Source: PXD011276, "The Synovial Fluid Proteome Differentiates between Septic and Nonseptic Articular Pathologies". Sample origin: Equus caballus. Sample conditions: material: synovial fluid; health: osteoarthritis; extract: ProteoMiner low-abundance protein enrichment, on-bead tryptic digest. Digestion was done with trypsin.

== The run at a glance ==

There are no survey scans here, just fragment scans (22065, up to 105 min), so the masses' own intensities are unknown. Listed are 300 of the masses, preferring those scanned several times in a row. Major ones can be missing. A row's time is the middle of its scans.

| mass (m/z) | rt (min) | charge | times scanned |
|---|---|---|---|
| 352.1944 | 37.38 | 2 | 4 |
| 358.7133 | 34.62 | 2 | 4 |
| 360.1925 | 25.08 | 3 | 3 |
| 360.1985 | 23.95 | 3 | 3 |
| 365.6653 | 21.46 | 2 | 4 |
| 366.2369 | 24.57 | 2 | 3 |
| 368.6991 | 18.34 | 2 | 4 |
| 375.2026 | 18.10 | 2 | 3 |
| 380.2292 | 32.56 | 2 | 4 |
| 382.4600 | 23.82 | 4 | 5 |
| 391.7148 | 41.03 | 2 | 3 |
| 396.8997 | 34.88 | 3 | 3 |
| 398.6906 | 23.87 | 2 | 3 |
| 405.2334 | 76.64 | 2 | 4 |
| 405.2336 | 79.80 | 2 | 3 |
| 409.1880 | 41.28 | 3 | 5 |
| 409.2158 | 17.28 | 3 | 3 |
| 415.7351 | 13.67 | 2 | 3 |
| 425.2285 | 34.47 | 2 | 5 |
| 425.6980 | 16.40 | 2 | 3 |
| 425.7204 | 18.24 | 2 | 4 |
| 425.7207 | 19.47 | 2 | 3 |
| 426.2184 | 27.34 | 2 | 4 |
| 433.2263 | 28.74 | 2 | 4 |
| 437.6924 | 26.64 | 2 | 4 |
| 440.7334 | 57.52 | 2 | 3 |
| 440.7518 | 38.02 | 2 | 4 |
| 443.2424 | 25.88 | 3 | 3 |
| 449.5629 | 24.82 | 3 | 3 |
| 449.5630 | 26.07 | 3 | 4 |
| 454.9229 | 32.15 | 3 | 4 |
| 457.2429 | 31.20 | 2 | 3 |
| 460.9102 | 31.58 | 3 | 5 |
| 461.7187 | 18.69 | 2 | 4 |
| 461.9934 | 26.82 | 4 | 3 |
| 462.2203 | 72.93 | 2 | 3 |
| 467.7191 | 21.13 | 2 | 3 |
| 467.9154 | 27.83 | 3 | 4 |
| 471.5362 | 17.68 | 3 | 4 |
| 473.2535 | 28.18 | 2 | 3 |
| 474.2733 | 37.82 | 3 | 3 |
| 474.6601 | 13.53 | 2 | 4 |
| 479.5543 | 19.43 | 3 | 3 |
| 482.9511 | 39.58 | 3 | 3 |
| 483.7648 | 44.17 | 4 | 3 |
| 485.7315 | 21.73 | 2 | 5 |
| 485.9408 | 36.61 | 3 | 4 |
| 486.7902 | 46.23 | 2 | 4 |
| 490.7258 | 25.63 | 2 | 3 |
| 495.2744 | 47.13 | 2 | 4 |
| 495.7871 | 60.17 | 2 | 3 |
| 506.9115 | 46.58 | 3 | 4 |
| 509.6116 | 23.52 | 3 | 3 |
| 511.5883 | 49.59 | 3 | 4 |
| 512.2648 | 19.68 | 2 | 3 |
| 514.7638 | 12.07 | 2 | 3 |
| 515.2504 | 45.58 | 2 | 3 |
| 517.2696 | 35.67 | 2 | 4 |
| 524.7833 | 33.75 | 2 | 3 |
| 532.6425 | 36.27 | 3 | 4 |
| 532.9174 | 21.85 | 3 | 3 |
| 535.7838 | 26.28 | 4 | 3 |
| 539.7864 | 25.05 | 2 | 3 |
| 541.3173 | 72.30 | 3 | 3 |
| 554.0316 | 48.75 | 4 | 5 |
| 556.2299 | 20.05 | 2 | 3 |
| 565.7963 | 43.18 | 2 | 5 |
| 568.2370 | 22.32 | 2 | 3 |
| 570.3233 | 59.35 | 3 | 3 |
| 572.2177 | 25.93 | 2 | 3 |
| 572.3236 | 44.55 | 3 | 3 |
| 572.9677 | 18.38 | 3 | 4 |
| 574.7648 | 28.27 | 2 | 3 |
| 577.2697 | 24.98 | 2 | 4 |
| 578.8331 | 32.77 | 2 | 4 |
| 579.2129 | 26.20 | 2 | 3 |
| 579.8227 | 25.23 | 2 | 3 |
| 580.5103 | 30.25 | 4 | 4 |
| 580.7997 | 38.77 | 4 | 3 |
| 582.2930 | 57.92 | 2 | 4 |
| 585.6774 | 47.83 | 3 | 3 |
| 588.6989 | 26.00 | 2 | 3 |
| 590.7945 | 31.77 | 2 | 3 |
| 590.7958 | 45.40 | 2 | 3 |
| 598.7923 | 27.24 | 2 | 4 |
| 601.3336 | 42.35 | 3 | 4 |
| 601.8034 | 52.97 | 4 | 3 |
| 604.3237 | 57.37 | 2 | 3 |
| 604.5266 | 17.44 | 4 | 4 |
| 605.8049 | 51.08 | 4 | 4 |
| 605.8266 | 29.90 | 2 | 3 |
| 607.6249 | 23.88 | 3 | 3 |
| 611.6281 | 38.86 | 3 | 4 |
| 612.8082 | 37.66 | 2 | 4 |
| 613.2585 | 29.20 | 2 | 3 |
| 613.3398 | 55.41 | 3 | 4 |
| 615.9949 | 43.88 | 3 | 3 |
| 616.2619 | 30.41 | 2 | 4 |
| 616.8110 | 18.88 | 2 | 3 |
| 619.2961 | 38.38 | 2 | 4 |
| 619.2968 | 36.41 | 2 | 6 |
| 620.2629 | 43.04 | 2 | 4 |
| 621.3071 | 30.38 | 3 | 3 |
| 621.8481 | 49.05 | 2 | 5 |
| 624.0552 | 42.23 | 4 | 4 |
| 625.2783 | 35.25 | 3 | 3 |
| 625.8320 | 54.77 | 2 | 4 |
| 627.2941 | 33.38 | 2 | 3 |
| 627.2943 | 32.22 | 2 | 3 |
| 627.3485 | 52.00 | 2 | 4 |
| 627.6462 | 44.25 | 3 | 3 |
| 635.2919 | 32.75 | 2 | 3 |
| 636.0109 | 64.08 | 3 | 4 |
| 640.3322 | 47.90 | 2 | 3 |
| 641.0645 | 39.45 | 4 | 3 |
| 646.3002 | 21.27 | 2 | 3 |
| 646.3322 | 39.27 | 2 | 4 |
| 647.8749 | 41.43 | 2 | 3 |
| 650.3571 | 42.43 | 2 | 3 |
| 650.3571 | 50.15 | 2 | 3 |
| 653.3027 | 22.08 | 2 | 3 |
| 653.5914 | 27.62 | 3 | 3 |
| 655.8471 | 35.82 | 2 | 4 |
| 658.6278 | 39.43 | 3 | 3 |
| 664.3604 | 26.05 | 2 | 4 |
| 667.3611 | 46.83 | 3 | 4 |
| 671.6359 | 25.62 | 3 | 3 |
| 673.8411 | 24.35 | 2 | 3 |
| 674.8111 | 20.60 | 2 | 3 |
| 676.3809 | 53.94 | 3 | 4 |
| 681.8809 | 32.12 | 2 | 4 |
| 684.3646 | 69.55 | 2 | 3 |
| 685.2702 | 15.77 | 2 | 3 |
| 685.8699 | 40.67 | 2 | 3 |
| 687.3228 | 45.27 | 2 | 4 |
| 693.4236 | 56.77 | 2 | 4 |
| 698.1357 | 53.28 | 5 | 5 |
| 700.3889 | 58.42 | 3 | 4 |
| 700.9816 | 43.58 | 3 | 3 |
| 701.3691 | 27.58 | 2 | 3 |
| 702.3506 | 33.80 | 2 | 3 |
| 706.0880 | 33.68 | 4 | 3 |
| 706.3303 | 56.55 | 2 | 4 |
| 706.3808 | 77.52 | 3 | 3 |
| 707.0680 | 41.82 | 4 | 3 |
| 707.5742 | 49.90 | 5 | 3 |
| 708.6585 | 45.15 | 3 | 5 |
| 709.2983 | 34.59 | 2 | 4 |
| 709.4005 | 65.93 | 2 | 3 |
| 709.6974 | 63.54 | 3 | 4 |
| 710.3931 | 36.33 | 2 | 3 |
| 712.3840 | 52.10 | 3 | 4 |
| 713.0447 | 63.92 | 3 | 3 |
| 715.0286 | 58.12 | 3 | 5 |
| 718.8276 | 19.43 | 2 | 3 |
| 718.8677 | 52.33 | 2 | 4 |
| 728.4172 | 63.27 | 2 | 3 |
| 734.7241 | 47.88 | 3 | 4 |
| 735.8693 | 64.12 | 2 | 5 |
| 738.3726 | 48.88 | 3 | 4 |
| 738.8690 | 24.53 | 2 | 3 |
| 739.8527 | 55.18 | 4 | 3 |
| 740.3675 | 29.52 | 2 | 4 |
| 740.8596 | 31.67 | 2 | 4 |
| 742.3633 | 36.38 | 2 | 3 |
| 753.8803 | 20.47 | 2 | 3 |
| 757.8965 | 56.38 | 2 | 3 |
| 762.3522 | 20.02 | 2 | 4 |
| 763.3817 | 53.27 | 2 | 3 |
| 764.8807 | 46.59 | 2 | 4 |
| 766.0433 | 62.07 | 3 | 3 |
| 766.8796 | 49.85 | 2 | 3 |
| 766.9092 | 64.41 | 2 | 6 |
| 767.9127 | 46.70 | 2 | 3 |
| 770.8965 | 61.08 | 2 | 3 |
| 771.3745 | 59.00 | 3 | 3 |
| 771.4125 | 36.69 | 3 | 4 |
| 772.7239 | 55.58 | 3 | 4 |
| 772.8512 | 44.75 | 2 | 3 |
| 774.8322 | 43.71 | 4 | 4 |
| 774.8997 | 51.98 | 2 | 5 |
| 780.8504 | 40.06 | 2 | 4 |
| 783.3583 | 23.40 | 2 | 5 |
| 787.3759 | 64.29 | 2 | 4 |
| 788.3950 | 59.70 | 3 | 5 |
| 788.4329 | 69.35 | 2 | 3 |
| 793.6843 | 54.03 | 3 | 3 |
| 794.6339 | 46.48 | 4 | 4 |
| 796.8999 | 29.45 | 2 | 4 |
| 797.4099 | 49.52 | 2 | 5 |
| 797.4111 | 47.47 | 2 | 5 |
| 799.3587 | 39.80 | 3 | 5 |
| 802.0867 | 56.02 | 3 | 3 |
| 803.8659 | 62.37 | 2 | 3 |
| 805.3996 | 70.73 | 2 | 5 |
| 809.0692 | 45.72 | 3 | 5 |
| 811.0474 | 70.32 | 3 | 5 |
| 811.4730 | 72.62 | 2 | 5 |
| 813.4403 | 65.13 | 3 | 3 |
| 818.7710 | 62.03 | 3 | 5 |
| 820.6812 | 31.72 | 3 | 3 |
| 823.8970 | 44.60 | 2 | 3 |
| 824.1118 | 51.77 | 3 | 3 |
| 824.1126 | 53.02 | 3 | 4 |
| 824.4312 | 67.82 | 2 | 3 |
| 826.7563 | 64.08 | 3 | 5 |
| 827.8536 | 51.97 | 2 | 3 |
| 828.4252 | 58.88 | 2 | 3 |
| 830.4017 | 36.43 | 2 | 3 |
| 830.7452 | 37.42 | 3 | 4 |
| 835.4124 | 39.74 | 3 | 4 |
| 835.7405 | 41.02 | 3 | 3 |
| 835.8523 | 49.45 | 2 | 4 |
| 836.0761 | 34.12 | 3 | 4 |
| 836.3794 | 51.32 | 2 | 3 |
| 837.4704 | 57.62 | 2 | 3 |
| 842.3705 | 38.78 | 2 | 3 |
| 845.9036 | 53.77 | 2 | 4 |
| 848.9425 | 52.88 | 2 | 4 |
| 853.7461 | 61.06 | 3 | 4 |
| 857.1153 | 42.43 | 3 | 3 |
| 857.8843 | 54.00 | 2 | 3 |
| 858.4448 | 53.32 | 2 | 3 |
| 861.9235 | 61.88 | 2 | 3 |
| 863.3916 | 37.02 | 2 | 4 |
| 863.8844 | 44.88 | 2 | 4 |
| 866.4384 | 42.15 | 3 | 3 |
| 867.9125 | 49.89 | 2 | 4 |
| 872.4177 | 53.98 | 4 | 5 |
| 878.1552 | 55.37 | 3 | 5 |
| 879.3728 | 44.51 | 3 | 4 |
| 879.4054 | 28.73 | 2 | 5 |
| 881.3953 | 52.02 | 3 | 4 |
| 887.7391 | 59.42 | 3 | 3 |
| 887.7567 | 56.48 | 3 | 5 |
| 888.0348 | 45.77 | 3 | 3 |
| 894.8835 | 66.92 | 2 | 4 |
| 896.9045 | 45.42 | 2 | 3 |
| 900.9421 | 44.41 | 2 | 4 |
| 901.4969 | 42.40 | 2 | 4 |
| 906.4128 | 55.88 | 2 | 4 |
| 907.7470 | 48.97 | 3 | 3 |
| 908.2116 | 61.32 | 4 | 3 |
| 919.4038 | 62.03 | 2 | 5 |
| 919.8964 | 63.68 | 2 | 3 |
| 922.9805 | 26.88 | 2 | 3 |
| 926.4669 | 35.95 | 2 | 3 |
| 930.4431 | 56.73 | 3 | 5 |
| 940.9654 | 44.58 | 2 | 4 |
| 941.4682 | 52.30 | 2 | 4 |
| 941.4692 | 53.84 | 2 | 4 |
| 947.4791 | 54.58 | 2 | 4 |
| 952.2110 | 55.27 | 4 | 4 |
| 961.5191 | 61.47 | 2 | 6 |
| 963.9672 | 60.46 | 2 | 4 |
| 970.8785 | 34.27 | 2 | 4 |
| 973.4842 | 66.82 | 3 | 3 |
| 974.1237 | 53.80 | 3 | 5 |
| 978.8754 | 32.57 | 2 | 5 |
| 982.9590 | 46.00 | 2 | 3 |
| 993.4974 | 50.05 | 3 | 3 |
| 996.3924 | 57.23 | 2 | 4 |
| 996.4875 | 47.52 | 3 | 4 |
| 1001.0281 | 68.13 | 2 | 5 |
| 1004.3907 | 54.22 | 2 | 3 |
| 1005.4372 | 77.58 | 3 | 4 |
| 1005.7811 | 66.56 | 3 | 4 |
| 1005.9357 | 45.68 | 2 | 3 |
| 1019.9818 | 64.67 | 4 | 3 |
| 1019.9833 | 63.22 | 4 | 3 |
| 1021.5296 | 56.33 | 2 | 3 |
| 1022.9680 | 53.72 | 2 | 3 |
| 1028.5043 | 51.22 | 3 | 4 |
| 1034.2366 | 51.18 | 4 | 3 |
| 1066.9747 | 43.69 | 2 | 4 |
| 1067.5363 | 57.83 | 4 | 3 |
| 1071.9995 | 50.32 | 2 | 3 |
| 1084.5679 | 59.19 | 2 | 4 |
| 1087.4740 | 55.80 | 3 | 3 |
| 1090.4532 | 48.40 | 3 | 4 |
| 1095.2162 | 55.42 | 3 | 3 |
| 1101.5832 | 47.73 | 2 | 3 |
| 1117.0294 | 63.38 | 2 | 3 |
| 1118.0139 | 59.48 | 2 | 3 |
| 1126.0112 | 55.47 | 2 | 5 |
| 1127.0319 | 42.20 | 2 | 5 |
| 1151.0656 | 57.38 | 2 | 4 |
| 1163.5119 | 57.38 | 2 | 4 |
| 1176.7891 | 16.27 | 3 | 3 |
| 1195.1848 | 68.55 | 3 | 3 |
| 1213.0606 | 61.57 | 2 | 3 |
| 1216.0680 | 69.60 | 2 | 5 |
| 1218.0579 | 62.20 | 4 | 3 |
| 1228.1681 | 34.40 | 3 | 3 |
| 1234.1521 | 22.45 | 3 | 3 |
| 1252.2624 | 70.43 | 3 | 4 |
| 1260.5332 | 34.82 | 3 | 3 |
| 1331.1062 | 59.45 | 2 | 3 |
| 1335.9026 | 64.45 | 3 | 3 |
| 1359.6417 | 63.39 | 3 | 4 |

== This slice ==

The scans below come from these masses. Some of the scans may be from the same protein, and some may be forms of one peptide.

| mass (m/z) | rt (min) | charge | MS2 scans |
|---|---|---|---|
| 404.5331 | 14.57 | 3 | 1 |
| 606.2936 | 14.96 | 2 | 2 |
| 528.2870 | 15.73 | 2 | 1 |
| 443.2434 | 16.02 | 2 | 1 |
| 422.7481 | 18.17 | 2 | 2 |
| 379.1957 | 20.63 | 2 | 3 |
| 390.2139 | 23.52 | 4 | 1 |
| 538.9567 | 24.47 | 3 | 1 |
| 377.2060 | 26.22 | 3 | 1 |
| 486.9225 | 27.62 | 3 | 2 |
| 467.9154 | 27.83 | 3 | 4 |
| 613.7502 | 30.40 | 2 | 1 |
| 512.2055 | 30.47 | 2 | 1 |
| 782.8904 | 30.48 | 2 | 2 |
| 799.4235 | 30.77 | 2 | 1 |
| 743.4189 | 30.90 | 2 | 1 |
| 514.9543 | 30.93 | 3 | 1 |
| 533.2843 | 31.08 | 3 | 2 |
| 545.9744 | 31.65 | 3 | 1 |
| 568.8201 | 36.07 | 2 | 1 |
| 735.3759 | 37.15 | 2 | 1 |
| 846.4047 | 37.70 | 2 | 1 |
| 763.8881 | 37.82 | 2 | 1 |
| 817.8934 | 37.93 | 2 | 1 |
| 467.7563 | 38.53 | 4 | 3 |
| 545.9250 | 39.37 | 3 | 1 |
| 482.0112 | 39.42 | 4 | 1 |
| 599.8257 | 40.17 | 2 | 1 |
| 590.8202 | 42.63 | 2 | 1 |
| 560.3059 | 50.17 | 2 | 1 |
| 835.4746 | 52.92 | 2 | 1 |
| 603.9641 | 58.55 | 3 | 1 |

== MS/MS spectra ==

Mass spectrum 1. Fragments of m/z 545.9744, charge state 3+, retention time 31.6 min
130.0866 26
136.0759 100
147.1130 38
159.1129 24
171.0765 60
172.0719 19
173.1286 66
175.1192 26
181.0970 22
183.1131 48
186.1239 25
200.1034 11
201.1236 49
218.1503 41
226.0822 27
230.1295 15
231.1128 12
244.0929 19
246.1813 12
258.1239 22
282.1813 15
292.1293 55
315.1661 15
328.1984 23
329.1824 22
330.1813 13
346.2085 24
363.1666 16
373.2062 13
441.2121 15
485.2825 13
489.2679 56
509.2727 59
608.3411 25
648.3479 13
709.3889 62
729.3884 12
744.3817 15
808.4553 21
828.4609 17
Proposed peptide: GKGQGTLSVVTVYQAK (prob. 0.99)
From: a variant or close relative of Complement C3 (C3, A0A9L0RG95)
Peak labels: 136.0759 is immonium Y | 709.3889 is y6 | 509.2727 is y4 | 489.2679 is y9-NH3^2 | 292.1293 is int YQ | 201.1236 is y2-NH3 | 218.1503 is y2 | 147.1130 is y1 | 130.0866 is y1-NH3 | 186.1239 is b2 | 608.3411 is y5 | 346.2085 is y3 | 328.1984 is y3-H2O | 329.1824 is y3-NH3 | 808.4553 is y7 | 828.4609 is b9 | 363.1666 is int YQA | 729.3884 is b8 | 200.1034 is int QA

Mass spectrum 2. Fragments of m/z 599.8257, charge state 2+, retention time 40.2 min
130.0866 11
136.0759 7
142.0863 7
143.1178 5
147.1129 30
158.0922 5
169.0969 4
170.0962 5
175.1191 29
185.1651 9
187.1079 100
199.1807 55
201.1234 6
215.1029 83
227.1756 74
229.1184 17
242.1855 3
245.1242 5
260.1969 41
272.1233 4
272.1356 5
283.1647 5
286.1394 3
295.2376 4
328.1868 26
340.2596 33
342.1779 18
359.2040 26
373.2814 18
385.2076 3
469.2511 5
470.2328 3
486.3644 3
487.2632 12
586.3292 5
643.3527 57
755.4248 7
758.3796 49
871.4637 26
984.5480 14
Proposed peptide: DVLLN(+0.98)GVQPSR (prob. 0.99)
From: Complement C3 (C3, A0A9L0RG95)
Peak labels: 187.1079 is a2 | 215.1029 is b2 | 227.1756 is int LL | 643.3527 is y6 | 199.1807 is int LL-CO | 758.3796 is y7 | 175.1191 is y1 | 359.2040 is y3 | 328.1868 is b3 | 871.4637 is y8 | 342.1779 is y3-NH3 | 229.1184 is int LN(+0.98) | 984.5480 is y9 | 487.2632 is y4 | 201.1234 is int LN(+0.98)-CO | 158.0922 is y1-NH3 | 245.1242 is y2-NH3 | 586.3292 is y5 | 469.2511 is y4-H2O | 272.1233 is int N(+0.98)GV | 470.2328 is y4-NH3 | 286.1394 is int LN(+0.98)G | 385.2076 is int LN(+0.98)GV

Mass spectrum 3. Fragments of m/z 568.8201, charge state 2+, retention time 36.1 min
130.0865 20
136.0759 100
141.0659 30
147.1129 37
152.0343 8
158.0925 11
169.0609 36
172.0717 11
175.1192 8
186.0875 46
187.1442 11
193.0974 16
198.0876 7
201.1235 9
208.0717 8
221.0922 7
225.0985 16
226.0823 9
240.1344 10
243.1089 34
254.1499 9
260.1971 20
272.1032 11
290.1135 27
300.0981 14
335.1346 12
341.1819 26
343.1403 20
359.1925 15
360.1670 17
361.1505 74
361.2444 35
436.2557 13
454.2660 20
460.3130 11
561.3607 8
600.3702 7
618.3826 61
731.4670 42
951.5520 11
Proposed peptide: ANGYLGTVTIK (prob. 0.99)
From: Complement C3 (C3, A0A9L0RG95)
Peak labels: 136.0759 is immonium Y | 618.3826 is y6 | 186.0875 is b2 | 731.4670 is y7 | 147.1129 is y1 | 169.0609 is b2-NH3 | 361.2444 is y3 | 243.1089 is b3 | 130.0865 is y1-NH3 | 260.1971 is y2 | 225.0985 is b3-H2O | 193.0974 is int GY-CO | 359.1925 is int GTVT | 335.1346 is int NGY | 460.3130 is y4 | 158.0925 is a2 | 951.5520 is y9 | 172.0717 is int NG | 226.0823 is b3-NH3 | 201.1235 is int TV | 561.3607 is y5 | 221.0922 is int GY | 600.3702 is y6-H2O

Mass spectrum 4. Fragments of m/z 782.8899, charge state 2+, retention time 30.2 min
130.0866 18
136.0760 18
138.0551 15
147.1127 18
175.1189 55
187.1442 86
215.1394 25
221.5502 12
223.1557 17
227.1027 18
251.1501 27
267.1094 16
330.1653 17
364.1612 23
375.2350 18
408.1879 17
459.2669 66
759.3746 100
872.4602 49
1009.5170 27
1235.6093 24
Proposed peptide: TLDPEHLGQN(+0.98)GVQR (prob. 0.98)
From: Complement C3 (C3, A0A9L0RG95)
Peak labels: 759.3746 is y7 | 187.1442 is a2 | 459.2669 is y4 | 175.1189 is y1 | 872.4602 is y8 | 1009.5170 is y9 | 251.1501 is int HL | 215.1394 is b2 | 1235.6093 is y11 | 364.1612 is int PEH | 227.1027 is int PE | 223.1557 is int HL-CO | 330.1653 is b3 | 267.1094 is int EH

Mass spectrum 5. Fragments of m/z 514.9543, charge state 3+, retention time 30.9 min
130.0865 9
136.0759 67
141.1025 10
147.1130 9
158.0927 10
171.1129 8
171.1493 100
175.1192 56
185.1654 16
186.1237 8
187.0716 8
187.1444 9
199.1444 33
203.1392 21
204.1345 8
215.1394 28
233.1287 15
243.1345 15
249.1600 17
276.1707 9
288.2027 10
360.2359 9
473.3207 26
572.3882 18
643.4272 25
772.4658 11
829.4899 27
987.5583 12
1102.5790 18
Proposed peptide: VVIEDGTGEAVLK(+57.02)R (prob. 0.90)
From: Complement C3 (C3, A0A9L0RG95)
Peak labels: 171.1493 is a2 | 175.1192 is y1 | 199.1444 is b2 | 215.1394 is int IE-CO | 829.4899 is y7 | 473.3207 is y3 | 643.4272 is y5 | 572.3882 is y4 | 1102.5790 is y10 | 243.1345 is int IE | 987.5583 is y9 | 772.4658 is y6 | 158.0927 is y1-NH3 | 360.2359 is y2 | 171.1129 is int AV | 187.0716 is int GE

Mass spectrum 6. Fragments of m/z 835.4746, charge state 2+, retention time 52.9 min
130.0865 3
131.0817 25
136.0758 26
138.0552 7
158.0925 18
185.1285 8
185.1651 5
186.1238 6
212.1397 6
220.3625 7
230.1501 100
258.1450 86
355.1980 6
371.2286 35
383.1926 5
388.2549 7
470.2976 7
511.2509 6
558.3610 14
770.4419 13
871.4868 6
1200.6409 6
Proposed peptide: (+57.02)-TVIVSIETPDGIQIK (prob. 0.70) or other (prob. 0.30)
From: Complement C3 (C3, A0A9L0RG95), if the peptide is right
Peak labels: 230.1501 is a2 | 258.1450 is b2 | 371.2286 is b3 | 131.0817 is a1 | 558.3610 is y5 | 770.4419 is y7 | 388.2549 is y3 | 470.2976 is b4 | 511.2509 is int PDGIQ | 871.4868 is y8 | 1200.6409 is y11 | 383.1926 is int PDGI | 130.0865 is y1-NH3

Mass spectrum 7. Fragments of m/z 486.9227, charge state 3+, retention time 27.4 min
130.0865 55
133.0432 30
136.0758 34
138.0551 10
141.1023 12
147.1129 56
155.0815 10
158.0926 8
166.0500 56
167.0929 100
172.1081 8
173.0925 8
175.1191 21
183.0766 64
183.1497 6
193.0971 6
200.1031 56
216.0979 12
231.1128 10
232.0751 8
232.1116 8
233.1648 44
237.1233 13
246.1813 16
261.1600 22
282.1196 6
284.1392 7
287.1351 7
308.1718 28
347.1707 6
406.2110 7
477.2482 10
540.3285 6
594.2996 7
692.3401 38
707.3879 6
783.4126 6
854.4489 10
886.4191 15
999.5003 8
Proposed peptide: AQFILH(+57.02)SQAC(+57.02)VK (prob. 0.90)
From: Complement C3 (C3, A0A9L0RG95)
Peak labels: 183.0766 is b2-NH3 | 147.1129 is y1 | 200.1031 is b2 | 130.0865 is y1-NH3 | 233.1648 is int FI-CO | 692.3401 is y6 | 133.0432 is immonium C(cam) | 308.1718 is int LH(+57.02) | 261.1600 is int FI | 246.1813 is y2 | 886.4191 is y7 | 216.0979 is int SQ | 477.2482 is y4 | 854.4489 is b7 | 232.0751 is int AC(+57.02) | 999.5003 is y8 | 172.1081 is a2 | 406.2110 is y3 | 287.1351 is int SQA | 347.1707 is b3 | 282.1196 is int H(+57.02)S

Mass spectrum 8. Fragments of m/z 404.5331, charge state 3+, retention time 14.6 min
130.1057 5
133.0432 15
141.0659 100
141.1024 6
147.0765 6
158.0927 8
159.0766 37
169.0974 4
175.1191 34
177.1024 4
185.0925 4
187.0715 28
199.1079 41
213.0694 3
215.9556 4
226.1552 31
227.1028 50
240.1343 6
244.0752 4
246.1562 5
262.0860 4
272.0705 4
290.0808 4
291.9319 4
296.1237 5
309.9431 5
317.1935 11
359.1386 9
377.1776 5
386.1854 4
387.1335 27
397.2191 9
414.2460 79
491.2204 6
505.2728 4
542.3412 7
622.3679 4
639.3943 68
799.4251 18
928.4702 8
Proposed peptide: ADPEC(+57.02)PKPAAR (prob. 0.99)
From: Complement C3 (C3, A0A9L0RG95)
Peak labels: 414.2460 is y4 | 639.3943 is y6 | 227.1028 is int PE | 199.1079 is int PE-CO | 159.0766 is a2 | 175.1191 is y1 | 226.1552 is int PK | 187.0715 is b2 | 387.1335 is int PEC(+57.02) | 799.4251 is y7 | 133.0432 is immonium C(cam) | 317.1935 is y3 | 397.2191 is y4-NH3 | 928.4702 is y8 | 158.0927 is y1-NH3 | 542.3412 is y5 | 240.1343 is int PAA | 141.1024 is int PA-CO | 246.1562 is y2 | 262.0860 is int EC(+57.02)-CO | 290.0808 is int EC(+57.02) | 169.0974 is int PA | 386.1854 is int C(+57.02)PK | 272.0705 is int EC(+57.02)-H2O | 622.3679 is y6-NH3

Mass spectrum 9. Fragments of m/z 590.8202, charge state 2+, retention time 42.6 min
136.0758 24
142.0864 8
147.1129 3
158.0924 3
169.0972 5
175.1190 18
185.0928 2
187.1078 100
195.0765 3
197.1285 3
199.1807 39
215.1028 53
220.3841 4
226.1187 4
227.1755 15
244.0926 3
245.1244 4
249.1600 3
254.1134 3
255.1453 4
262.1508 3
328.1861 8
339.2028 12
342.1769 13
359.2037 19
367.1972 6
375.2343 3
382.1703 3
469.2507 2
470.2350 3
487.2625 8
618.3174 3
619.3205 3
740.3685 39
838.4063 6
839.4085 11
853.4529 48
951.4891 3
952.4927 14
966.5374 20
Compared with scan 2, this peptide measures about 18.01 Da lighter. The peaks in common include that scan's b2, b3, y1, y3 and y4. Moved by the same mass: that scan's y7 to 740.3685, y8 to 853.4529, y9 to 966.5374.
Proposed peptide: DVLLN(-17.03)GVQPSR (prob. 0.70) or other (prob. 0.30)
From: Complement C3 (C3, A0A9L0RG95), if the peptide is right
Peak labels: 187.1078 is a2 | 215.1028 is b2 | 853.4529 is y8 | 740.3685 is y7 | 199.1807 is int LL-CO | 966.5374 is y9 | 359.2037 is y3 | 175.1190 is y1 | 227.1755 is int LL | 342.1769 is y3-NH3 | 487.2625 is y4 | 328.1861 is b3 | 367.1972 is int LN(-17.03)GV | 245.1244 is y2-NH3 | 226.1187 is int QP | 158.0924 is y1-NH3 | 262.1508 is y2 | 470.2350 is y4-NH3 | 382.1703 is int N(-17.03)GVQ | 254.1134 is int N(-17.03)GV | 185.0928 is int PS | 469.2507 is y4-H2O

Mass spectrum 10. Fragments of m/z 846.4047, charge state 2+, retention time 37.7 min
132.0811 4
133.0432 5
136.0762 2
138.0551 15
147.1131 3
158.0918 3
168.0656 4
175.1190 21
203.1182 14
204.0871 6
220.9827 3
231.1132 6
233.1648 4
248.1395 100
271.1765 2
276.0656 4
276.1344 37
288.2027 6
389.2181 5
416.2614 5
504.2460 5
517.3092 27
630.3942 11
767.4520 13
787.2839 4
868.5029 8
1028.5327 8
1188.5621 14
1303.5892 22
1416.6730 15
Proposed peptide: (+57.02)-AFLDC(+57.02)C(+57.02)THITQLR (prob. 0.70) or other (prob. 0.30)
From: Complement C3 (C3, A0A9L0RG95), if the peptide is right
Peak labels: 248.1395 is a2 | 276.1344 is b2 | 517.3092 is y4 | 1303.5892 is y10 | 175.1190 is y1 | 1416.6730 is y11 | 1188.5621 is y9 | 767.4520 is y6 | 630.3942 is y5 | 1028.5327 is y8 | 868.5029 is y7 | 288.2027 is y2 | 504.2460 is b4 | 416.2614 is y3 | 133.0432 is immonium C(cam) | 389.2181 is b3 | 276.0656 is int DC(+57.02) | 158.0918 is y1-NH3 | 271.1765 is y2-NH3

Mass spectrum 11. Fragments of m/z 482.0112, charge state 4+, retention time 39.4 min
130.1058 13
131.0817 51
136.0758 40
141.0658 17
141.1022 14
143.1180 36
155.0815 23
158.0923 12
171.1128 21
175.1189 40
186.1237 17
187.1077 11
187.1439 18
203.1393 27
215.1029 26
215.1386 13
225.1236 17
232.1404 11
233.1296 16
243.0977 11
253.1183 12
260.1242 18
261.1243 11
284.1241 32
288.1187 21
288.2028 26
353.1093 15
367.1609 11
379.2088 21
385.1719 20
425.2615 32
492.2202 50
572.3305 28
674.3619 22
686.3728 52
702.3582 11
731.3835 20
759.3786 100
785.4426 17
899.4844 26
Proposed peptide: (+57.02)-TELKPGETLNVNFHLR (prob. 0.70) or other (prob. 0.30)
From: Complement C3 (C3, A0A9L0RG95), if the peptide is right
Peak labels: 686.3728 is y5 | 131.0817 is a1 | 175.1189 is y1 | 425.2615 is y3 | 284.1241 is int PGE | 572.3305 is y4 | 899.4844 is y7 | 288.2028 is y2 | 288.1187 is b2 | 385.1719 is int PGET | 260.1242 is a2 | 785.4426 is y6 | 158.0923 is y1-NH3

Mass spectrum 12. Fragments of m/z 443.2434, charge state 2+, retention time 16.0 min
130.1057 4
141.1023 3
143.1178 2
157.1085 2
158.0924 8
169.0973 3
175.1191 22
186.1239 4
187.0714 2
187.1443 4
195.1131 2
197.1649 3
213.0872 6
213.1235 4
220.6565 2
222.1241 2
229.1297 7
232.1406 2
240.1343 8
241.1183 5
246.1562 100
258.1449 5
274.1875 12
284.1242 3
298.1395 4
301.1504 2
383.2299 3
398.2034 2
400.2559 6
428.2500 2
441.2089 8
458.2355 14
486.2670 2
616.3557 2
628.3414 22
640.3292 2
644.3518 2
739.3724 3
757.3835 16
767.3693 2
Proposed peptide: KEGIPDAR (prob. 0.99)
From: Complement C3 (C3, A0A9L0RG95)
Peak labels: 246.1562 is y2 | 628.3414 is y6 | 175.1191 is y1 | 757.3835 is y7 | 458.2355 is y4 | 441.2089 is y4-NH3 | 240.1343 is b2-H2O | 158.0924 is y1-NH3 | 229.1297 is y2-NH3 | 213.0872 is int PD | 400.2559 is a4 | 258.1449 is b2 | 241.1183 is b2-NH3 | 298.1395 is b3-NH3 | 284.1242 is int PDA | 739.3724 is y7-H2O | 428.2500 is b4 | 640.3292 is b6 | 157.1085 is y1-H2O | 187.0714 is int EG

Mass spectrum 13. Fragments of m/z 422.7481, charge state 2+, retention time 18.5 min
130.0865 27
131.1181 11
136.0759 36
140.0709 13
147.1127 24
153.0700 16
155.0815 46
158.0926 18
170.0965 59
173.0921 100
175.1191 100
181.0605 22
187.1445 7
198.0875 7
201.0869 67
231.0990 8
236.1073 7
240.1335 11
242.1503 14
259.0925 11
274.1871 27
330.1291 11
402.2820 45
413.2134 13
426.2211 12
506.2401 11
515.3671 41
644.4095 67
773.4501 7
Proposed peptide: AEELKVR (prob. 0.99)
From: Complement C3 (C3, A0A9L0RG95)
Peak labels: 173.0921 is a2 | 175.1191 is y1 | 644.4095 is y5 | 201.0869 is b2 | 402.2820 is y3 | 515.3671 is y4 | 274.1871 is y2 | 158.0926 is y1-NH3 | 259.0925 is int EE | 330.1291 is b3 | 231.0990 is int EE-CO | 773.4501 is y6

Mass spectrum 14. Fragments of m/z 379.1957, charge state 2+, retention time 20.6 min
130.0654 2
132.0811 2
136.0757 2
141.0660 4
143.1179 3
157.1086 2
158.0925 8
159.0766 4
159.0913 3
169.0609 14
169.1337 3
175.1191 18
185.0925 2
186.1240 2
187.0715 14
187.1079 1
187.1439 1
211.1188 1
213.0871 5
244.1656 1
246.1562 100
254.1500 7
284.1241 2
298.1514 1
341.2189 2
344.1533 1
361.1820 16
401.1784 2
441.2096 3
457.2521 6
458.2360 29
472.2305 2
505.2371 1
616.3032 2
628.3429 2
Against scan 12, the neutral mass is about 128.10 Da lighter. The peaks in common include scan 12's y1, y2, y4 and y6.
Proposed peptide: EGIPDAR (prob. 0.99)
From: Complement C3 (C3, A0A9L0RG95)
Peak labels: 246.1562 is y2 | 458.2360 is y4 | 175.1191 is y1 | 361.1820 is y3 | 187.0715 is b2 | 169.0609 is b2-H2O | 158.0925 is y1-NH3 | 213.0871 is int PD | 159.0766 is a2 | 441.2096 is y4-NH3 | 284.1241 is int PDA | 185.0925 is int PD-CO | 157.1086 is y1-H2O | 628.3429 is y6 | 344.1533 is y3-NH3

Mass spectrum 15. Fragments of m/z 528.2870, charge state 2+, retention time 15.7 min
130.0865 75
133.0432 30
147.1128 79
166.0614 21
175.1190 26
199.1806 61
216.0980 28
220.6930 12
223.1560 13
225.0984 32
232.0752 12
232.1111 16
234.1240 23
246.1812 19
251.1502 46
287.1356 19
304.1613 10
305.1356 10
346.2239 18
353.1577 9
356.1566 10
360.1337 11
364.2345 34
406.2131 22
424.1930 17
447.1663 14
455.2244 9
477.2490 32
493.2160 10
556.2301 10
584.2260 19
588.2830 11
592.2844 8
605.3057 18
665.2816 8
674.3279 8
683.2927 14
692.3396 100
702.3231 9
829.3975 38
Against scan 7, the neutral mass is about 403.19 Da lighter. The peaks in common include that scan's y1, y2, y3, y4 and y6.
Proposed peptide: ILHSQAC(+57.02)VK (prob. 0.99)
From: Complement C3 (C3, A0A9L0RG95)
Peak labels: 692.3396 is y6 | 147.1128 is y1 | 130.0865 is y1-NH3 | 199.1806 is a2 | 251.1502 is int LH | 829.3975 is y7 | 364.2345 is b3 | 477.2490 is y4 | 225.0984 is int HS | 133.0432 is immonium C(cam) | 216.0980 is int SQ | 406.2131 is y3 | 287.1356 is int SQA | 246.1812 is y2 | 346.2239 is b3-H2O | 605.3057 is y5 | 424.1930 is int HSQA | 447.1663 is int SQAC(+57.02) | 223.1560 is int LH-CO | 232.0752 is int AC(+57.02) | 360.1337 is int QAC(+57.02) | 588.2830 is y5-NH3 | 353.1577 is int HSQ | 674.3279 is y6-H2O

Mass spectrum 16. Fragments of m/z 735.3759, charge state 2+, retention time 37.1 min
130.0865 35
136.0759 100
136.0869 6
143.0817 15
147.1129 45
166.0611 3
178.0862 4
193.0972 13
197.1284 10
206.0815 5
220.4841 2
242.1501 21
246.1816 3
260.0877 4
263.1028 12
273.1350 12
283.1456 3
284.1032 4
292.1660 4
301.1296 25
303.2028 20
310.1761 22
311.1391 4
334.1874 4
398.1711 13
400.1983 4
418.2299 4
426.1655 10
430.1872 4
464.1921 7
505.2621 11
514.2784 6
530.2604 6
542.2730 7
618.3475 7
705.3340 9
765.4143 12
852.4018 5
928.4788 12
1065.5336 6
Proposed peptide: AAVYHYFISDGVK (prob. 0.99)
From: Complement C3 (C3, A0A9L0RG95)
Peak labels: 136.0759 is immonium Y | 147.1129 is y1 | 130.0865 is y1-NH3 | 301.1296 is int YH | 242.1501 is b3 | 303.2028 is y3 | 143.0817 is b2 | 765.4143 is y7 | 928.4788 is y8 | 273.1350 is int YH-CO | 505.2621 is y5 | 705.3340 is b6 | 542.2730 is b5 | 464.1921 is int YHY | 618.3475 is y6 | 514.2784 is a5 | 1065.5336 is y9 | 852.4018 is b7 | 400.1983 is int VYH | 260.0877 is int SDG | 418.2299 is y4 | 311.1391 is int YF | 246.1816 is y2 | 283.1456 is int YF-CO

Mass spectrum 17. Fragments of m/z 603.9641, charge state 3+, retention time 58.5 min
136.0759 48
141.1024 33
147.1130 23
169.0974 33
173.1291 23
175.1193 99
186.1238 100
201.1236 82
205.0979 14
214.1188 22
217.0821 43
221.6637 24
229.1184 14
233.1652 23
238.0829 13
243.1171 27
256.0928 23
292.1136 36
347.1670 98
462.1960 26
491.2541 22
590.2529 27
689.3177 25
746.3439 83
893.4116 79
Proposed peptide: NVDGTAFVIFGVQDGDR (prob. 0.99)
From: Complement C3 (C3, A0A9L0RG95)
Peak labels: 186.1238 is a2 | 175.1193 is y1 | 347.1670 is y3 | 746.3439 is y7 | 893.4116 is y8 | 590.2529 is y5 | 462.1960 is y4 | 689.3177 is y6 | 214.1188 is b2 | 205.0979 is int FG

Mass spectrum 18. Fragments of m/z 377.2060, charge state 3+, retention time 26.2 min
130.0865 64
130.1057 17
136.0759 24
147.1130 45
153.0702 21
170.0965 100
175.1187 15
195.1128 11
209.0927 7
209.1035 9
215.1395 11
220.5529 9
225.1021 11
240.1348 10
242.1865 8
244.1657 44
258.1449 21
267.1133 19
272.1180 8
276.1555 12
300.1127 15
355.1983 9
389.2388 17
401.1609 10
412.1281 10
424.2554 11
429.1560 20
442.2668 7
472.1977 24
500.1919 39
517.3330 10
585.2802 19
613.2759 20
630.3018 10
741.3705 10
Proposed peptide: C(+39.99)REALKLEK (prob. 0.75) or other (prob. 0.25)
From: a variant or close relative of Complement C3 (C3, A0A9L0RG95), if the peptide is right
Peak labels: 130.0865 is y1-NH3 | 147.1130 is y1 | 500.1919 is b4 | 472.1977 is a4 | 258.1449 is y2-H2O | 613.2759 is b5 | 429.1560 is b3 | 585.2802 is a5 | 389.2388 is y3 | 300.1127 is b2 | 276.1555 is y2 | 401.1609 is a3 | 412.1281 is b3-NH3 | 517.3330 is y4 | 741.3705 is b6 | 272.1180 is a2 | 242.1865 is int LK | 442.2668 is int EALK

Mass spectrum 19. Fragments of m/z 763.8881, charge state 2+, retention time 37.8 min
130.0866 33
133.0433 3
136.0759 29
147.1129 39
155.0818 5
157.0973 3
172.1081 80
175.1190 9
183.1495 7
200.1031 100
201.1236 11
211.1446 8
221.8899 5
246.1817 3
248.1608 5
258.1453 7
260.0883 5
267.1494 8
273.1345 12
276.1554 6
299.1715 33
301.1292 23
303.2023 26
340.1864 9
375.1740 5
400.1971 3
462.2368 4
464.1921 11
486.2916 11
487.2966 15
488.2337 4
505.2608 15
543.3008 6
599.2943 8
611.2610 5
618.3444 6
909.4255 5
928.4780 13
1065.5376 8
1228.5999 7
Relative to scan 16, the neutral mass is about 57.02 Da heavier. The peaks in common include that scan's y1, y2, y3, y5, y6, y8 and y9. Shifted by that mass: that scan's b2 to 200.1031, b3 to 299.1715, b5 to 599.2943, b7 to 909.4255.
Proposed peptide: (+57.02)-AAVYHYFISDGVK (prob. 0.70) or other (prob. 0.30)
From: Complement C3 (C3, A0A9L0RG95), if the peptide is right
Peak labels: 200.1031 is b2 | 172.1081 is a2 | 147.1129 is y1 | 130.0866 is y1-NH3 | 299.1715 is b3 | 136.0759 is immonium Y | 303.2023 is y3 | 301.1292 is int YH | 505.2608 is y5 | 928.4780 is y8 | 273.1345 is int YH-CO | 464.1921 is int YHY | 201.1236 is int IS | 1065.5376 is y9 | 599.2943 is b5 | 1228.5999 is y10 | 618.3444 is y6 | 909.4255 is b7 | 611.2610 is int YHYF | 260.0883 is int SDG | 488.2337 is y5-NH3 | 462.2368 is b4 | 246.1817 is y2 | 400.1971 is int VYH | 157.0973 is int GV

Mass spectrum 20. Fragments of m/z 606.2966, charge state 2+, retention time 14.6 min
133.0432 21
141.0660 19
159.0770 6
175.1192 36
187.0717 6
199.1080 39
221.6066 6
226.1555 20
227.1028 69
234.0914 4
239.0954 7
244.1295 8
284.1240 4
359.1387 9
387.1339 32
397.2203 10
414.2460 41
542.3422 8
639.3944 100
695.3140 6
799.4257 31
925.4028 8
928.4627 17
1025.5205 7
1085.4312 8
The same neutral mass as scan 8, in a different charge state and at about the same time. Recurring here: that scan's b2, y1, y4, y5, y6, y7 and y8.
Proposed peptide: ADPEC(+57.02)PKPAAR (prob. 0.99)
From: Complement C3 (C3, A0A9L0RG95)
Peak labels: 639.3944 is y6 | 227.1028 is int PE | 414.2460 is y4 | 199.1080 is int PE-CO | 175.1192 is y1 | 387.1339 is int PEC(+57.02) | 799.4257 is y7 | 133.0432 is immonium C(cam) | 226.1555 is int PK | 928.4627 is y8 | 397.2203 is y4-NH3 | 542.3422 is y5 | 1025.5205 is y9 | 159.0770 is a2 | 187.0717 is b2 | 284.1240 is b3

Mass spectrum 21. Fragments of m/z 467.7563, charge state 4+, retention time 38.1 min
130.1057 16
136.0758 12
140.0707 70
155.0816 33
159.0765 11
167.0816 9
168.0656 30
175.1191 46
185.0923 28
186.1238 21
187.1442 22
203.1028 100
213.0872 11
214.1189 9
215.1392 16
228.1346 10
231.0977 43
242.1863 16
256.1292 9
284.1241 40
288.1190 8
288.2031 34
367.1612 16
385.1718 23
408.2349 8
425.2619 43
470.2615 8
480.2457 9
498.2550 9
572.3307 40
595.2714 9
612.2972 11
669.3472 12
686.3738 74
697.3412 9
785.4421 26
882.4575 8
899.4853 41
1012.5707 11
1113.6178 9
Proposed peptide: TELKPGETLNVNFHLR (prob. 0.99)
From: Complement C3 (C3, A0A9L0RG95)
Peak labels: 203.1028 is a2 | 686.3738 is y5 | 175.1191 is y1 | 425.2619 is y3 | 231.0977 is b2 | 899.4853 is y7 | 572.3307 is y4 | 284.1241 is int PGE | 288.2031 is y2 | 155.0816 is int PG | 785.4421 is y6 | 385.1718 is int PGET | 187.1442 is int TL-CO | 186.1238 is int NV-CO | 215.1392 is int TL | 242.1863 is int LK | 669.3472 is y5-NH3 | 213.0872 is b2-H2O | 612.2972 is int PGETLN | 1012.5707 is y8 | 228.1346 is int LN | 214.1189 is int NV | 1113.6178 is y9 | 498.2550 is int PGETL | 288.1190 is int GET | 882.4575 is y7-NH3 | 408.2349 is y3-NH3

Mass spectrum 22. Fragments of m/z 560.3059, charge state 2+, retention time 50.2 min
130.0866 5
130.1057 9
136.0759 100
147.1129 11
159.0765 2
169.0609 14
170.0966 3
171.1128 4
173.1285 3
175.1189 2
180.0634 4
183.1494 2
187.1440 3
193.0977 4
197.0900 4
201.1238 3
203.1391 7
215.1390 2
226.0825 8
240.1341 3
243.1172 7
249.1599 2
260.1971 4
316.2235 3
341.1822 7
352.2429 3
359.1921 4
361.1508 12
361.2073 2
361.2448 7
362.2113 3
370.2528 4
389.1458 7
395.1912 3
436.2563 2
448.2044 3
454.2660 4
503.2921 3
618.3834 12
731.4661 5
Compared with scan 3, this peptide measures about 17.03 Da lighter. Recurring here: that scan's y1, y2, y3, y6 and y7. Moved by the same mass: scan 3's b2 to 169.0609, b3 to 226.0825.
Proposed peptide: AN(-17.03)GYLGTVTIK (prob. 0.75) or other (prob. 0.25)
From: Complement C3 (C3, A0A9L0RG95), if the peptide is right
Peak labels: 136.0759 is immonium Y | 169.0609 is b2 | 618.3834 is y6 | 361.1508 is a4 | 147.1129 is y1 | 226.0825 is b3 | 389.1458 is b4 | 361.2448 is y3 | 731.4661 is y7 | 130.0866 is y1-NH3 | 171.1128 is int LG | 359.1921 is int GTVT | 260.1971 is y2 | 187.1440 is int TI-CO | 201.1238 is int TV | 173.1285 is int TV-CO | 215.1390 is int TI | 159.0765 is int GT

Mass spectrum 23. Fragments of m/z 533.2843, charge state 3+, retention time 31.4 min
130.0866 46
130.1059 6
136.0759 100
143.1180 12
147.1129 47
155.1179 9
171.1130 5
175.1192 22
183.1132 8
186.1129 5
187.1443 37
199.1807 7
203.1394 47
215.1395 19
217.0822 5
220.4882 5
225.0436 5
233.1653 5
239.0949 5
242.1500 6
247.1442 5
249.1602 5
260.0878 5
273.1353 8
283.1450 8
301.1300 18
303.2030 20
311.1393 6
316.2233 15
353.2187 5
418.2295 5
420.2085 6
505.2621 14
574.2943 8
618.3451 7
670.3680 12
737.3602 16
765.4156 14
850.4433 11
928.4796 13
Compared with scan 16, the neutral mass is about 128.09 Da heavier. The peaks in common include scan 16's y1, y3, y4, y5, y6, y7 and y8. Shifted by that mass: that scan's b5 to 670.3680 (b6 here).
Proposed peptide: KAAVYHYFISDGVK (prob. 0.99)
From: Complement C3 (C3, A0A9L0RG95)
Peak labels: 136.0759 is immonium Y | 147.1129 is y1 | 130.0866 is y1-NH3 | 303.2030 is y3 | 301.1300 is int YH | 765.4156 is y7 | 505.2621 is y5 | 928.4796 is y8 | 670.3680 is b6 | 143.1180 is int AV-CO | 283.1450 is int YF-CO | 183.1132 is b2-NH3 | 273.1353 is int YH-CO | 618.3451 is y6 | 311.1393 is int YF | 242.1500 is int AAV | 171.1130 is int AV | 260.0878 is int SDG | 353.2187 is b4-NH3 | 418.2295 is y4

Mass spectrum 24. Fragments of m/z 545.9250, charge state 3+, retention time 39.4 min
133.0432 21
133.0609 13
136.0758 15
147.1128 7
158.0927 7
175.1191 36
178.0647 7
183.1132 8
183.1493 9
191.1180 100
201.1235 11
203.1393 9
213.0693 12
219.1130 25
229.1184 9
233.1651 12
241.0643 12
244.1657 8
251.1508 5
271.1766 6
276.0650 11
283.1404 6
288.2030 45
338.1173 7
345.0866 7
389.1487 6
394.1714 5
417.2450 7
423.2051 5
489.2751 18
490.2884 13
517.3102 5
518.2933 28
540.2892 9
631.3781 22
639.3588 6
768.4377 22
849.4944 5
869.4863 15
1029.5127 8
Proposed peptide: AFLDC(+57.02)C(+57.02)THITQ(+0.98)LR (prob. 0.99)
From: Complement C3 (C3, A0A9L0RG95)
Peak labels: 191.1180 is a2 | 288.2030 is y2 | 175.1191 is y1 | 518.2933 is y4 | 219.1130 is b2 | 631.3781 is y5 | 768.4377 is y6 | 133.0432 is immonium C(cam) | 869.4863 is y7 | 201.1235 is int LD-CO | 276.0650 is int DC(+57.02) | 229.1184 is int LD | 1029.5127 is y8 | 417.2450 is y3 | 158.0927 is y1-NH3 | 389.1487 is int LDC(+57.02) | 271.1766 is y2-NH3 | 251.1508 is int HI

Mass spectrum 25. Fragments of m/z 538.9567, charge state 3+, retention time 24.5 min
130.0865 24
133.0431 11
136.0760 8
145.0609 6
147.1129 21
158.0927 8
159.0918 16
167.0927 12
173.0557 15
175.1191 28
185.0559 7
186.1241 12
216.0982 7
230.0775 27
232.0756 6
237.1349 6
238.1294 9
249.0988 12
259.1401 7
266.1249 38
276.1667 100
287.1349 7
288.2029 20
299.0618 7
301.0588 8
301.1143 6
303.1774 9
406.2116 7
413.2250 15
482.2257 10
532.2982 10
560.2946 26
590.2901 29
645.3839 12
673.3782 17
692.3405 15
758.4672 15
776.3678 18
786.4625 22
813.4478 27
Against scan 7, this peptide measures about 156.10 Da heavier. Recurring here: scan 7's y1, y3 and y6.
Proposed peptide: (+57.02)-RAQFILHSQAC(+57.02)VK (prob. 0.70) or other (prob. 0.30)
From: Complement C3 (C3, A0A9L0RG95), if the peptide is right
Peak labels: 560.2946 is b4 | 130.0865 is y1-NH3 | 786.4625 is b6 | 147.1129 is y1 | 673.3782 is b5 | 413.2250 is b3 | 758.4672 is a6 | 692.3405 is y6 | 645.3839 is a5 | 133.0431 is immonium C(cam) | 532.2982 is a4 | 406.2116 is y3 | 287.1349 is int SQA

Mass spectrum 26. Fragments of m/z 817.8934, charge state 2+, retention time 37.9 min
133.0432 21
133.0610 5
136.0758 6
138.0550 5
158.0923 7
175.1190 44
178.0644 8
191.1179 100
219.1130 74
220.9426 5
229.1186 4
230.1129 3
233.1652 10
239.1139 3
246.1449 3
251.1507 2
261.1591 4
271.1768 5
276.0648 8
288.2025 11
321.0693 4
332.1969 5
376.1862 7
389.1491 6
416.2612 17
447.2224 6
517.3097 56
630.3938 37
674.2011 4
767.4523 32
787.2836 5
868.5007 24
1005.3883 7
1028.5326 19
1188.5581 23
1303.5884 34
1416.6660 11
Against scan 24, the neutral mass is about 0.98 Da lighter. Shared peaks include scan 24's b2, y1 and y2. Moved by the same mass: that scan's y3 to 416.2612, y4 to 517.3097, y5 to 630.3938, y6 to 767.4523, y7 to 868.5007.
Proposed peptide: AFLDC(+57.02)C(+57.02)THITQLR (prob. 0.99)
From: Complement C3 (C3, A0A9L0RG95)
Peak labels: 191.1179 is a2 | 219.1130 is b2 | 517.3097 is y4 | 175.1190 is y1 | 630.3938 is y5 | 1303.5884 is y10 | 767.4523 is y6 | 868.5007 is y7 | 1188.5581 is y9 | 133.0432 is immonium C(cam) | 1028.5326 is y8 | 416.2612 is y3 | 288.2025 is y2 | 1416.6660 is y11 | 233.1652 is int FL-CO | 276.0648 is int DC(+57.02) | 1005.3883 is b8 | 158.0923 is y1-NH3 | 376.1862 is int FLD | 447.2224 is b4 | 389.1491 is int LDC(+57.02) | 271.1768 is y2-NH3 | 332.1969 is b3 | 229.1186 is int LD | 261.1591 is int FL | 321.0693 is int C(+57.02)C(+57.02) | 239.1139 is int TH | 230.1129 is int TQ | 251.1507 is int HI

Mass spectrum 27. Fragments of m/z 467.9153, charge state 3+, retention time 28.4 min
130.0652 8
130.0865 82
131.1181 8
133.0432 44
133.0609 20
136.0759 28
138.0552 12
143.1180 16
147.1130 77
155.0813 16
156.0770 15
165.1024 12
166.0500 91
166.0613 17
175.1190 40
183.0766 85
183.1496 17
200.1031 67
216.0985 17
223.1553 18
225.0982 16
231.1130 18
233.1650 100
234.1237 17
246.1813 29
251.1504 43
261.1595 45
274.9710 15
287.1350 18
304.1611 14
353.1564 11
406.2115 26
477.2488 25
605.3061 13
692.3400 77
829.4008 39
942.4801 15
Against scan 7, this peptide measures about 57.02 Da lighter. The peaks in common include that scan's b2, y1, y2, y3, y4 and y6. Shifted by that mass: scan 7's y7 to 829.4008, y8 to 942.4801.
Proposed peptide: AQFILHSQAC(+57.02)VK (prob. 0.99)
From: Complement C3 (C3, A0A9L0RG95)
Peak labels: 233.1650 is int FI-CO | 183.0766 is b2-NH3 | 130.0865 is y1-NH3 | 692.3400 is y6 | 147.1130 is y1 | 200.1031 is b2 | 261.1595 is int FI | 133.0432 is immonium C(cam) | 251.1504 is int LH | 829.4008 is y7 | 246.1813 is y2 | 406.2115 is y3 | 477.2488 is y4 | 287.1350 is int SQA | 223.1553 is int LH-CO | 216.0985 is int SQ | 225.0982 is int HS | 942.4801 is y8 | 605.3061 is y5 | 353.1564 is int HSQ

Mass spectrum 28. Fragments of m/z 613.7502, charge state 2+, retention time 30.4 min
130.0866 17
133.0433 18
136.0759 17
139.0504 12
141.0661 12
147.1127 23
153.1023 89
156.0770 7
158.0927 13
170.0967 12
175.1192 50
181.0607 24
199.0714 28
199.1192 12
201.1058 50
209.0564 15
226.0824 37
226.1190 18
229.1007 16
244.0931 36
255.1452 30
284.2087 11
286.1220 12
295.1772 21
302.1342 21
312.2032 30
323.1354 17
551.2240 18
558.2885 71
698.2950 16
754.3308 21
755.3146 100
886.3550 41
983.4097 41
Proposed peptide: ENPMGFSC(+57.02)Q(+0.98)R (prob. 0.98)
From: Complement C3 (C3, A0A9L0RG95)
Peak labels: 755.3146 is y6 | 175.1192 is y1 | 983.4097 is y8 | 886.3550 is y7 | 226.0824 is b2-H2O | 244.0931 is b2 | 133.0433 is immonium C(cam) | 551.2240 is y4 | 323.1354 is b3-H2O | 698.2950 is y5 | 158.0927 is y1-NH3 | 286.1220 is int PMG

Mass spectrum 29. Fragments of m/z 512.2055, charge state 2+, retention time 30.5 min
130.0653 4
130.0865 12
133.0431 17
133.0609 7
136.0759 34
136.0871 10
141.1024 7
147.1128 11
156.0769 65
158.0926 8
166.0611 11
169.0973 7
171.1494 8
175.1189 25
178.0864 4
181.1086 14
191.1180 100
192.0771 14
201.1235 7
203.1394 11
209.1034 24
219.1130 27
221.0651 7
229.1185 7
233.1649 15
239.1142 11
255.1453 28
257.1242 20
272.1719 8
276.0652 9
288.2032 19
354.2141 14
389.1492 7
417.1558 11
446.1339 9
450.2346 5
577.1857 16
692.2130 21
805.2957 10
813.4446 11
Relative to scan 26, this peptide measures about 611.38 Da lighter. Shared peaks include scan 26's b2. Moved by the same mass: scan 26's y6 to 156.0769 (y1 here), y7 to 257.1242 (y2 here), y8 to 417.1558 (y3 here), y9 to 577.1857 (y4 here), y10 to 692.2130 (y5 here).
Proposed peptide: AFLDC(+57.02)C(+57.02)TH (prob. 0.99)
From: Complement C3 (C3, A0A9L0RG95)
Peak labels: 191.1180 is a2 | 156.0769 is y1 | 219.1130 is b2 | 692.2130 is y5 | 257.1242 is y2 | 133.0431 is immonium C(cam) | 577.1857 is y4 | 239.1142 is y2-H2O | 417.1558 is y3 | 805.2957 is y6 | 276.0652 is int DC(+57.02) | 389.1492 is int LDC(+57.02) | 201.1235 is int LD-CO | 229.1185 is int LD

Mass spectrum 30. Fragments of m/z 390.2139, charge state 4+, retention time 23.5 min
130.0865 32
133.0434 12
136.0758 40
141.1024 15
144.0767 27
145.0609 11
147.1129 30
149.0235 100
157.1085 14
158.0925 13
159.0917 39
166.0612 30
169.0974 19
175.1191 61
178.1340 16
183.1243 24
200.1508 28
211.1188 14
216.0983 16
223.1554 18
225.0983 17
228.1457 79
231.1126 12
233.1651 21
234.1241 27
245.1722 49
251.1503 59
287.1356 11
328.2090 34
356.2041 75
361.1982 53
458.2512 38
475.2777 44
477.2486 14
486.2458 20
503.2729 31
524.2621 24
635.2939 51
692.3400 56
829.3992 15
Compared with scan 7, the neutral mass is about 99.08 Da heavier. Shared peaks include scan 7's y1, y4 and y6.
Proposed peptide: RAQFILHSQAC(+57.02)VK (prob. 0.99)
From: Complement C3 (C3, A0A9L0RG95)
Peak labels: 228.1457 is b2 | 356.2041 is b3 | 692.3400 is y6 | 361.1982 is b9^3 | 475.2777 is a4 | 328.2090 is a3 | 130.0865 is y1-NH3 | 503.2729 is b4 | 147.1129 is y1 | 200.1508 is a2 | 486.2458 is b4-NH3 | 829.3992 is y7 | 211.1188 is b2-NH3 | 477.2486 is y4 | 133.0434 is immonium C(cam) | 287.1356 is int SQA

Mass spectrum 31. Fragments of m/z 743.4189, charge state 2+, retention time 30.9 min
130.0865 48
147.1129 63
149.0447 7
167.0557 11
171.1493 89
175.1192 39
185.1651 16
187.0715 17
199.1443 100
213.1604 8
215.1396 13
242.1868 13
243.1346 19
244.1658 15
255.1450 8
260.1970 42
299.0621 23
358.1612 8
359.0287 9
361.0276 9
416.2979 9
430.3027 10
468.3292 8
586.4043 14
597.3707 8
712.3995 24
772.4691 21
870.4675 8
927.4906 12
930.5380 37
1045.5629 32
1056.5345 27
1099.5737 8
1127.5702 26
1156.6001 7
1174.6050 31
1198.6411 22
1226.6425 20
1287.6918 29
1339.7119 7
Against scan 5, this peptide measures about 57.02 Da lighter. Shared peaks include scan 5's b2 and y1. Shifted by that mass: scan 5's y3 to 416.2979, y5 to 586.4043, y7 to 772.4691, y9 to 930.5380, y10 to 1045.5629.
Proposed peptide: VVIEDGTGEAVLKR (prob. 0.99)
From: Complement C3 (C3, A0A9L0RG95)
Peak labels: 199.1443 is b2 | 171.1493 is a2 | 175.1192 is y1 | 930.5380 is y9 | 1045.5629 is y10 | 1174.6050 is y11 | 1287.6918 is y12 | 772.4691 is y7 | 243.1346 is int IE | 187.0715 is int GE | 185.1651 is int VI-CO | 586.4043 is y5 | 215.1396 is int IE-CO | 242.1868 is int LK | 416.2979 is y3 | 358.1612 is int IED | 213.1604 is int VI | 1156.6001 is y11-H2O

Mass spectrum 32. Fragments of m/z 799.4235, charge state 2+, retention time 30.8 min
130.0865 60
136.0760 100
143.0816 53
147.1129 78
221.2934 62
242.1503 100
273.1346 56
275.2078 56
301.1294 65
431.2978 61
Relative to scan 16, this peptide measures about 128.10 Da heavier. Recurring here: scan 16's b2, b3 and y1. Shifted by that mass: scan 16's y3 to 431.2978 (y4 here).
Proposed peptide: AAVYHYFISDGVKK (prob. 0.90)
From: Complement C3 (C3, A0A9L0RG95)
Peak labels: 136.0760 is immonium Y | 242.1503 is b3 | 147.1129 is y1 | 301.1294 is int YH | 431.2978 is y4 | 130.0865 is y1-NH3 | 275.2078 is y2 | 273.1346 is int YH-CO | 143.0816 is b2

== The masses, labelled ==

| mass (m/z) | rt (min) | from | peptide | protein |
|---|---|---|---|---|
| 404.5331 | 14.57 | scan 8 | ADPEC(+57.02)PKPAAR | Complement C3 (A0A9L0RG95) |
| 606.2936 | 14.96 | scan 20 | ADPEC(+57.02)PKPAAR | Complement C3 (A0A9L0RG95) |
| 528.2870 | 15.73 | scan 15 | ILHSQAC(+57.02)VK | Complement C3 (A0A9L0RG95) |
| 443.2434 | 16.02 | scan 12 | KEGIPDAR | Complement C3 (A0A9L0RG95) |
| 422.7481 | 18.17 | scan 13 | AEELKVR | Complement C3 (A0A9L0RG95) |
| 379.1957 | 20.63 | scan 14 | EGIPDAR | Complement C3 (A0A9L0RG95) |
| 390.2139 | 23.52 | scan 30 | RAQFILHSQAC(+57.02)VK | Complement C3 (A0A9L0RG95) |
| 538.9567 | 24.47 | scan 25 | (+57.02)-RAQFILHSQAC(+57.02)VK (uncertain) | Complement C3 (A0A9L0RG95), if the peptide is right |
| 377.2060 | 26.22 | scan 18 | C(+39.99)REALKLEK (uncertain) | a variant or close relative of Complement C3 (A0A9L0RG95), if the peptide is right |
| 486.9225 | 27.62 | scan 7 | AQFILH(+57.02)SQAC(+57.02)VK | Complement C3 (A0A9L0RG95) |
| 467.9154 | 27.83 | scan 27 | AQFILHSQAC(+57.02)VK | Complement C3 (A0A9L0RG95) |
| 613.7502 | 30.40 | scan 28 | ENPMGFSC(+57.02)Q(+0.98)R | Complement C3 (A0A9L0RG95) |
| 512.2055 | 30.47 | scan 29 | AFLDC(+57.02)C(+57.02)TH | Complement C3 (A0A9L0RG95) |
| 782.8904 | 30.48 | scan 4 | TLDPEHLGQN(+0.98)GVQR | Complement C3 (A0A9L0RG95) |
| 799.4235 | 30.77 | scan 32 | AAVYHYFISDGVKK | Complement C3 (A0A9L0RG95) |
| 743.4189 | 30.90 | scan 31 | VVIEDGTGEAVLKR | Complement C3 (A0A9L0RG95) |
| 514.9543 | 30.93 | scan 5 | VVIEDGTGEAVLK(+57.02)R | Complement C3 (A0A9L0RG95) |
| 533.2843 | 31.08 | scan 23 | KAAVYHYFISDGVK | Complement C3 (A0A9L0RG95) |
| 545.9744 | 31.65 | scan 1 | GKGQGTLSVVTVYQAK | a variant or close relative of Complement C3 (A0A9L0RG95) |
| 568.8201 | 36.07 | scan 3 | ANGYLGTVTIK | Complement C3 (A0A9L0RG95) |
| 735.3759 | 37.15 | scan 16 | AAVYHYFISDGVK | Complement C3 (A0A9L0RG95) |
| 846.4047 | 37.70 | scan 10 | (+57.02)-AFLDC(+57.02)C(+57.02)THITQLR (uncertain) | Complement C3 (A0A9L0RG95), if the peptide is right |
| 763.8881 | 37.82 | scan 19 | (+57.02)-AAVYHYFISDGVK (uncertain) | Complement C3 (A0A9L0RG95), if the peptide is right |
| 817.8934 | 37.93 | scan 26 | AFLDC(+57.02)C(+57.02)THITQLR | Complement C3 (A0A9L0RG95) |
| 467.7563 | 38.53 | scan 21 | TELKPGETLNVNFHLR | Complement C3 (A0A9L0RG95) |
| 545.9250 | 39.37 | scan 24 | AFLDC(+57.02)C(+57.02)THITQ(+0.98)LR | Complement C3 (A0A9L0RG95) |
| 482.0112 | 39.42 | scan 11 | (+57.02)-TELKPGETLNVNFHLR (uncertain) | Complement C3 (A0A9L0RG95), if the peptide is right |
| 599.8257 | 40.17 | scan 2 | DVLLN(+0.98)GVQPSR | Complement C3 (A0A9L0RG95) |
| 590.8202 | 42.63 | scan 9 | DVLLN(-17.03)GVQPSR (uncertain) | Complement C3 (A0A9L0RG95), if the peptide is right |
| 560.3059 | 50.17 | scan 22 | AN(-17.03)GYLGTVTIK (uncertain) | Complement C3 (A0A9L0RG95), if the peptide is right |
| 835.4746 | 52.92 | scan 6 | (+57.02)-TVIVSIETPDGIQIK (uncertain) | Complement C3 (A0A9L0RG95), if the peptide is right |
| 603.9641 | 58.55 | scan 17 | NVDGTAFVIFGVQDGDR | Complement C3 (A0A9L0RG95) |

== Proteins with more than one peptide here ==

- Scans 1, 2, 3, 4, 5, 7, 8, 12, 13, 14, 15, 16, 17, 20, 21, 23, 24, 26, 27, 28, 29, 30, 31 and 32: 20 peptides of Complement C3 (C3, A0A9L0RG95) or of its close relatives. Scans 6, 9, 10, 11, 18, 19, 22 and 25 may belong here too.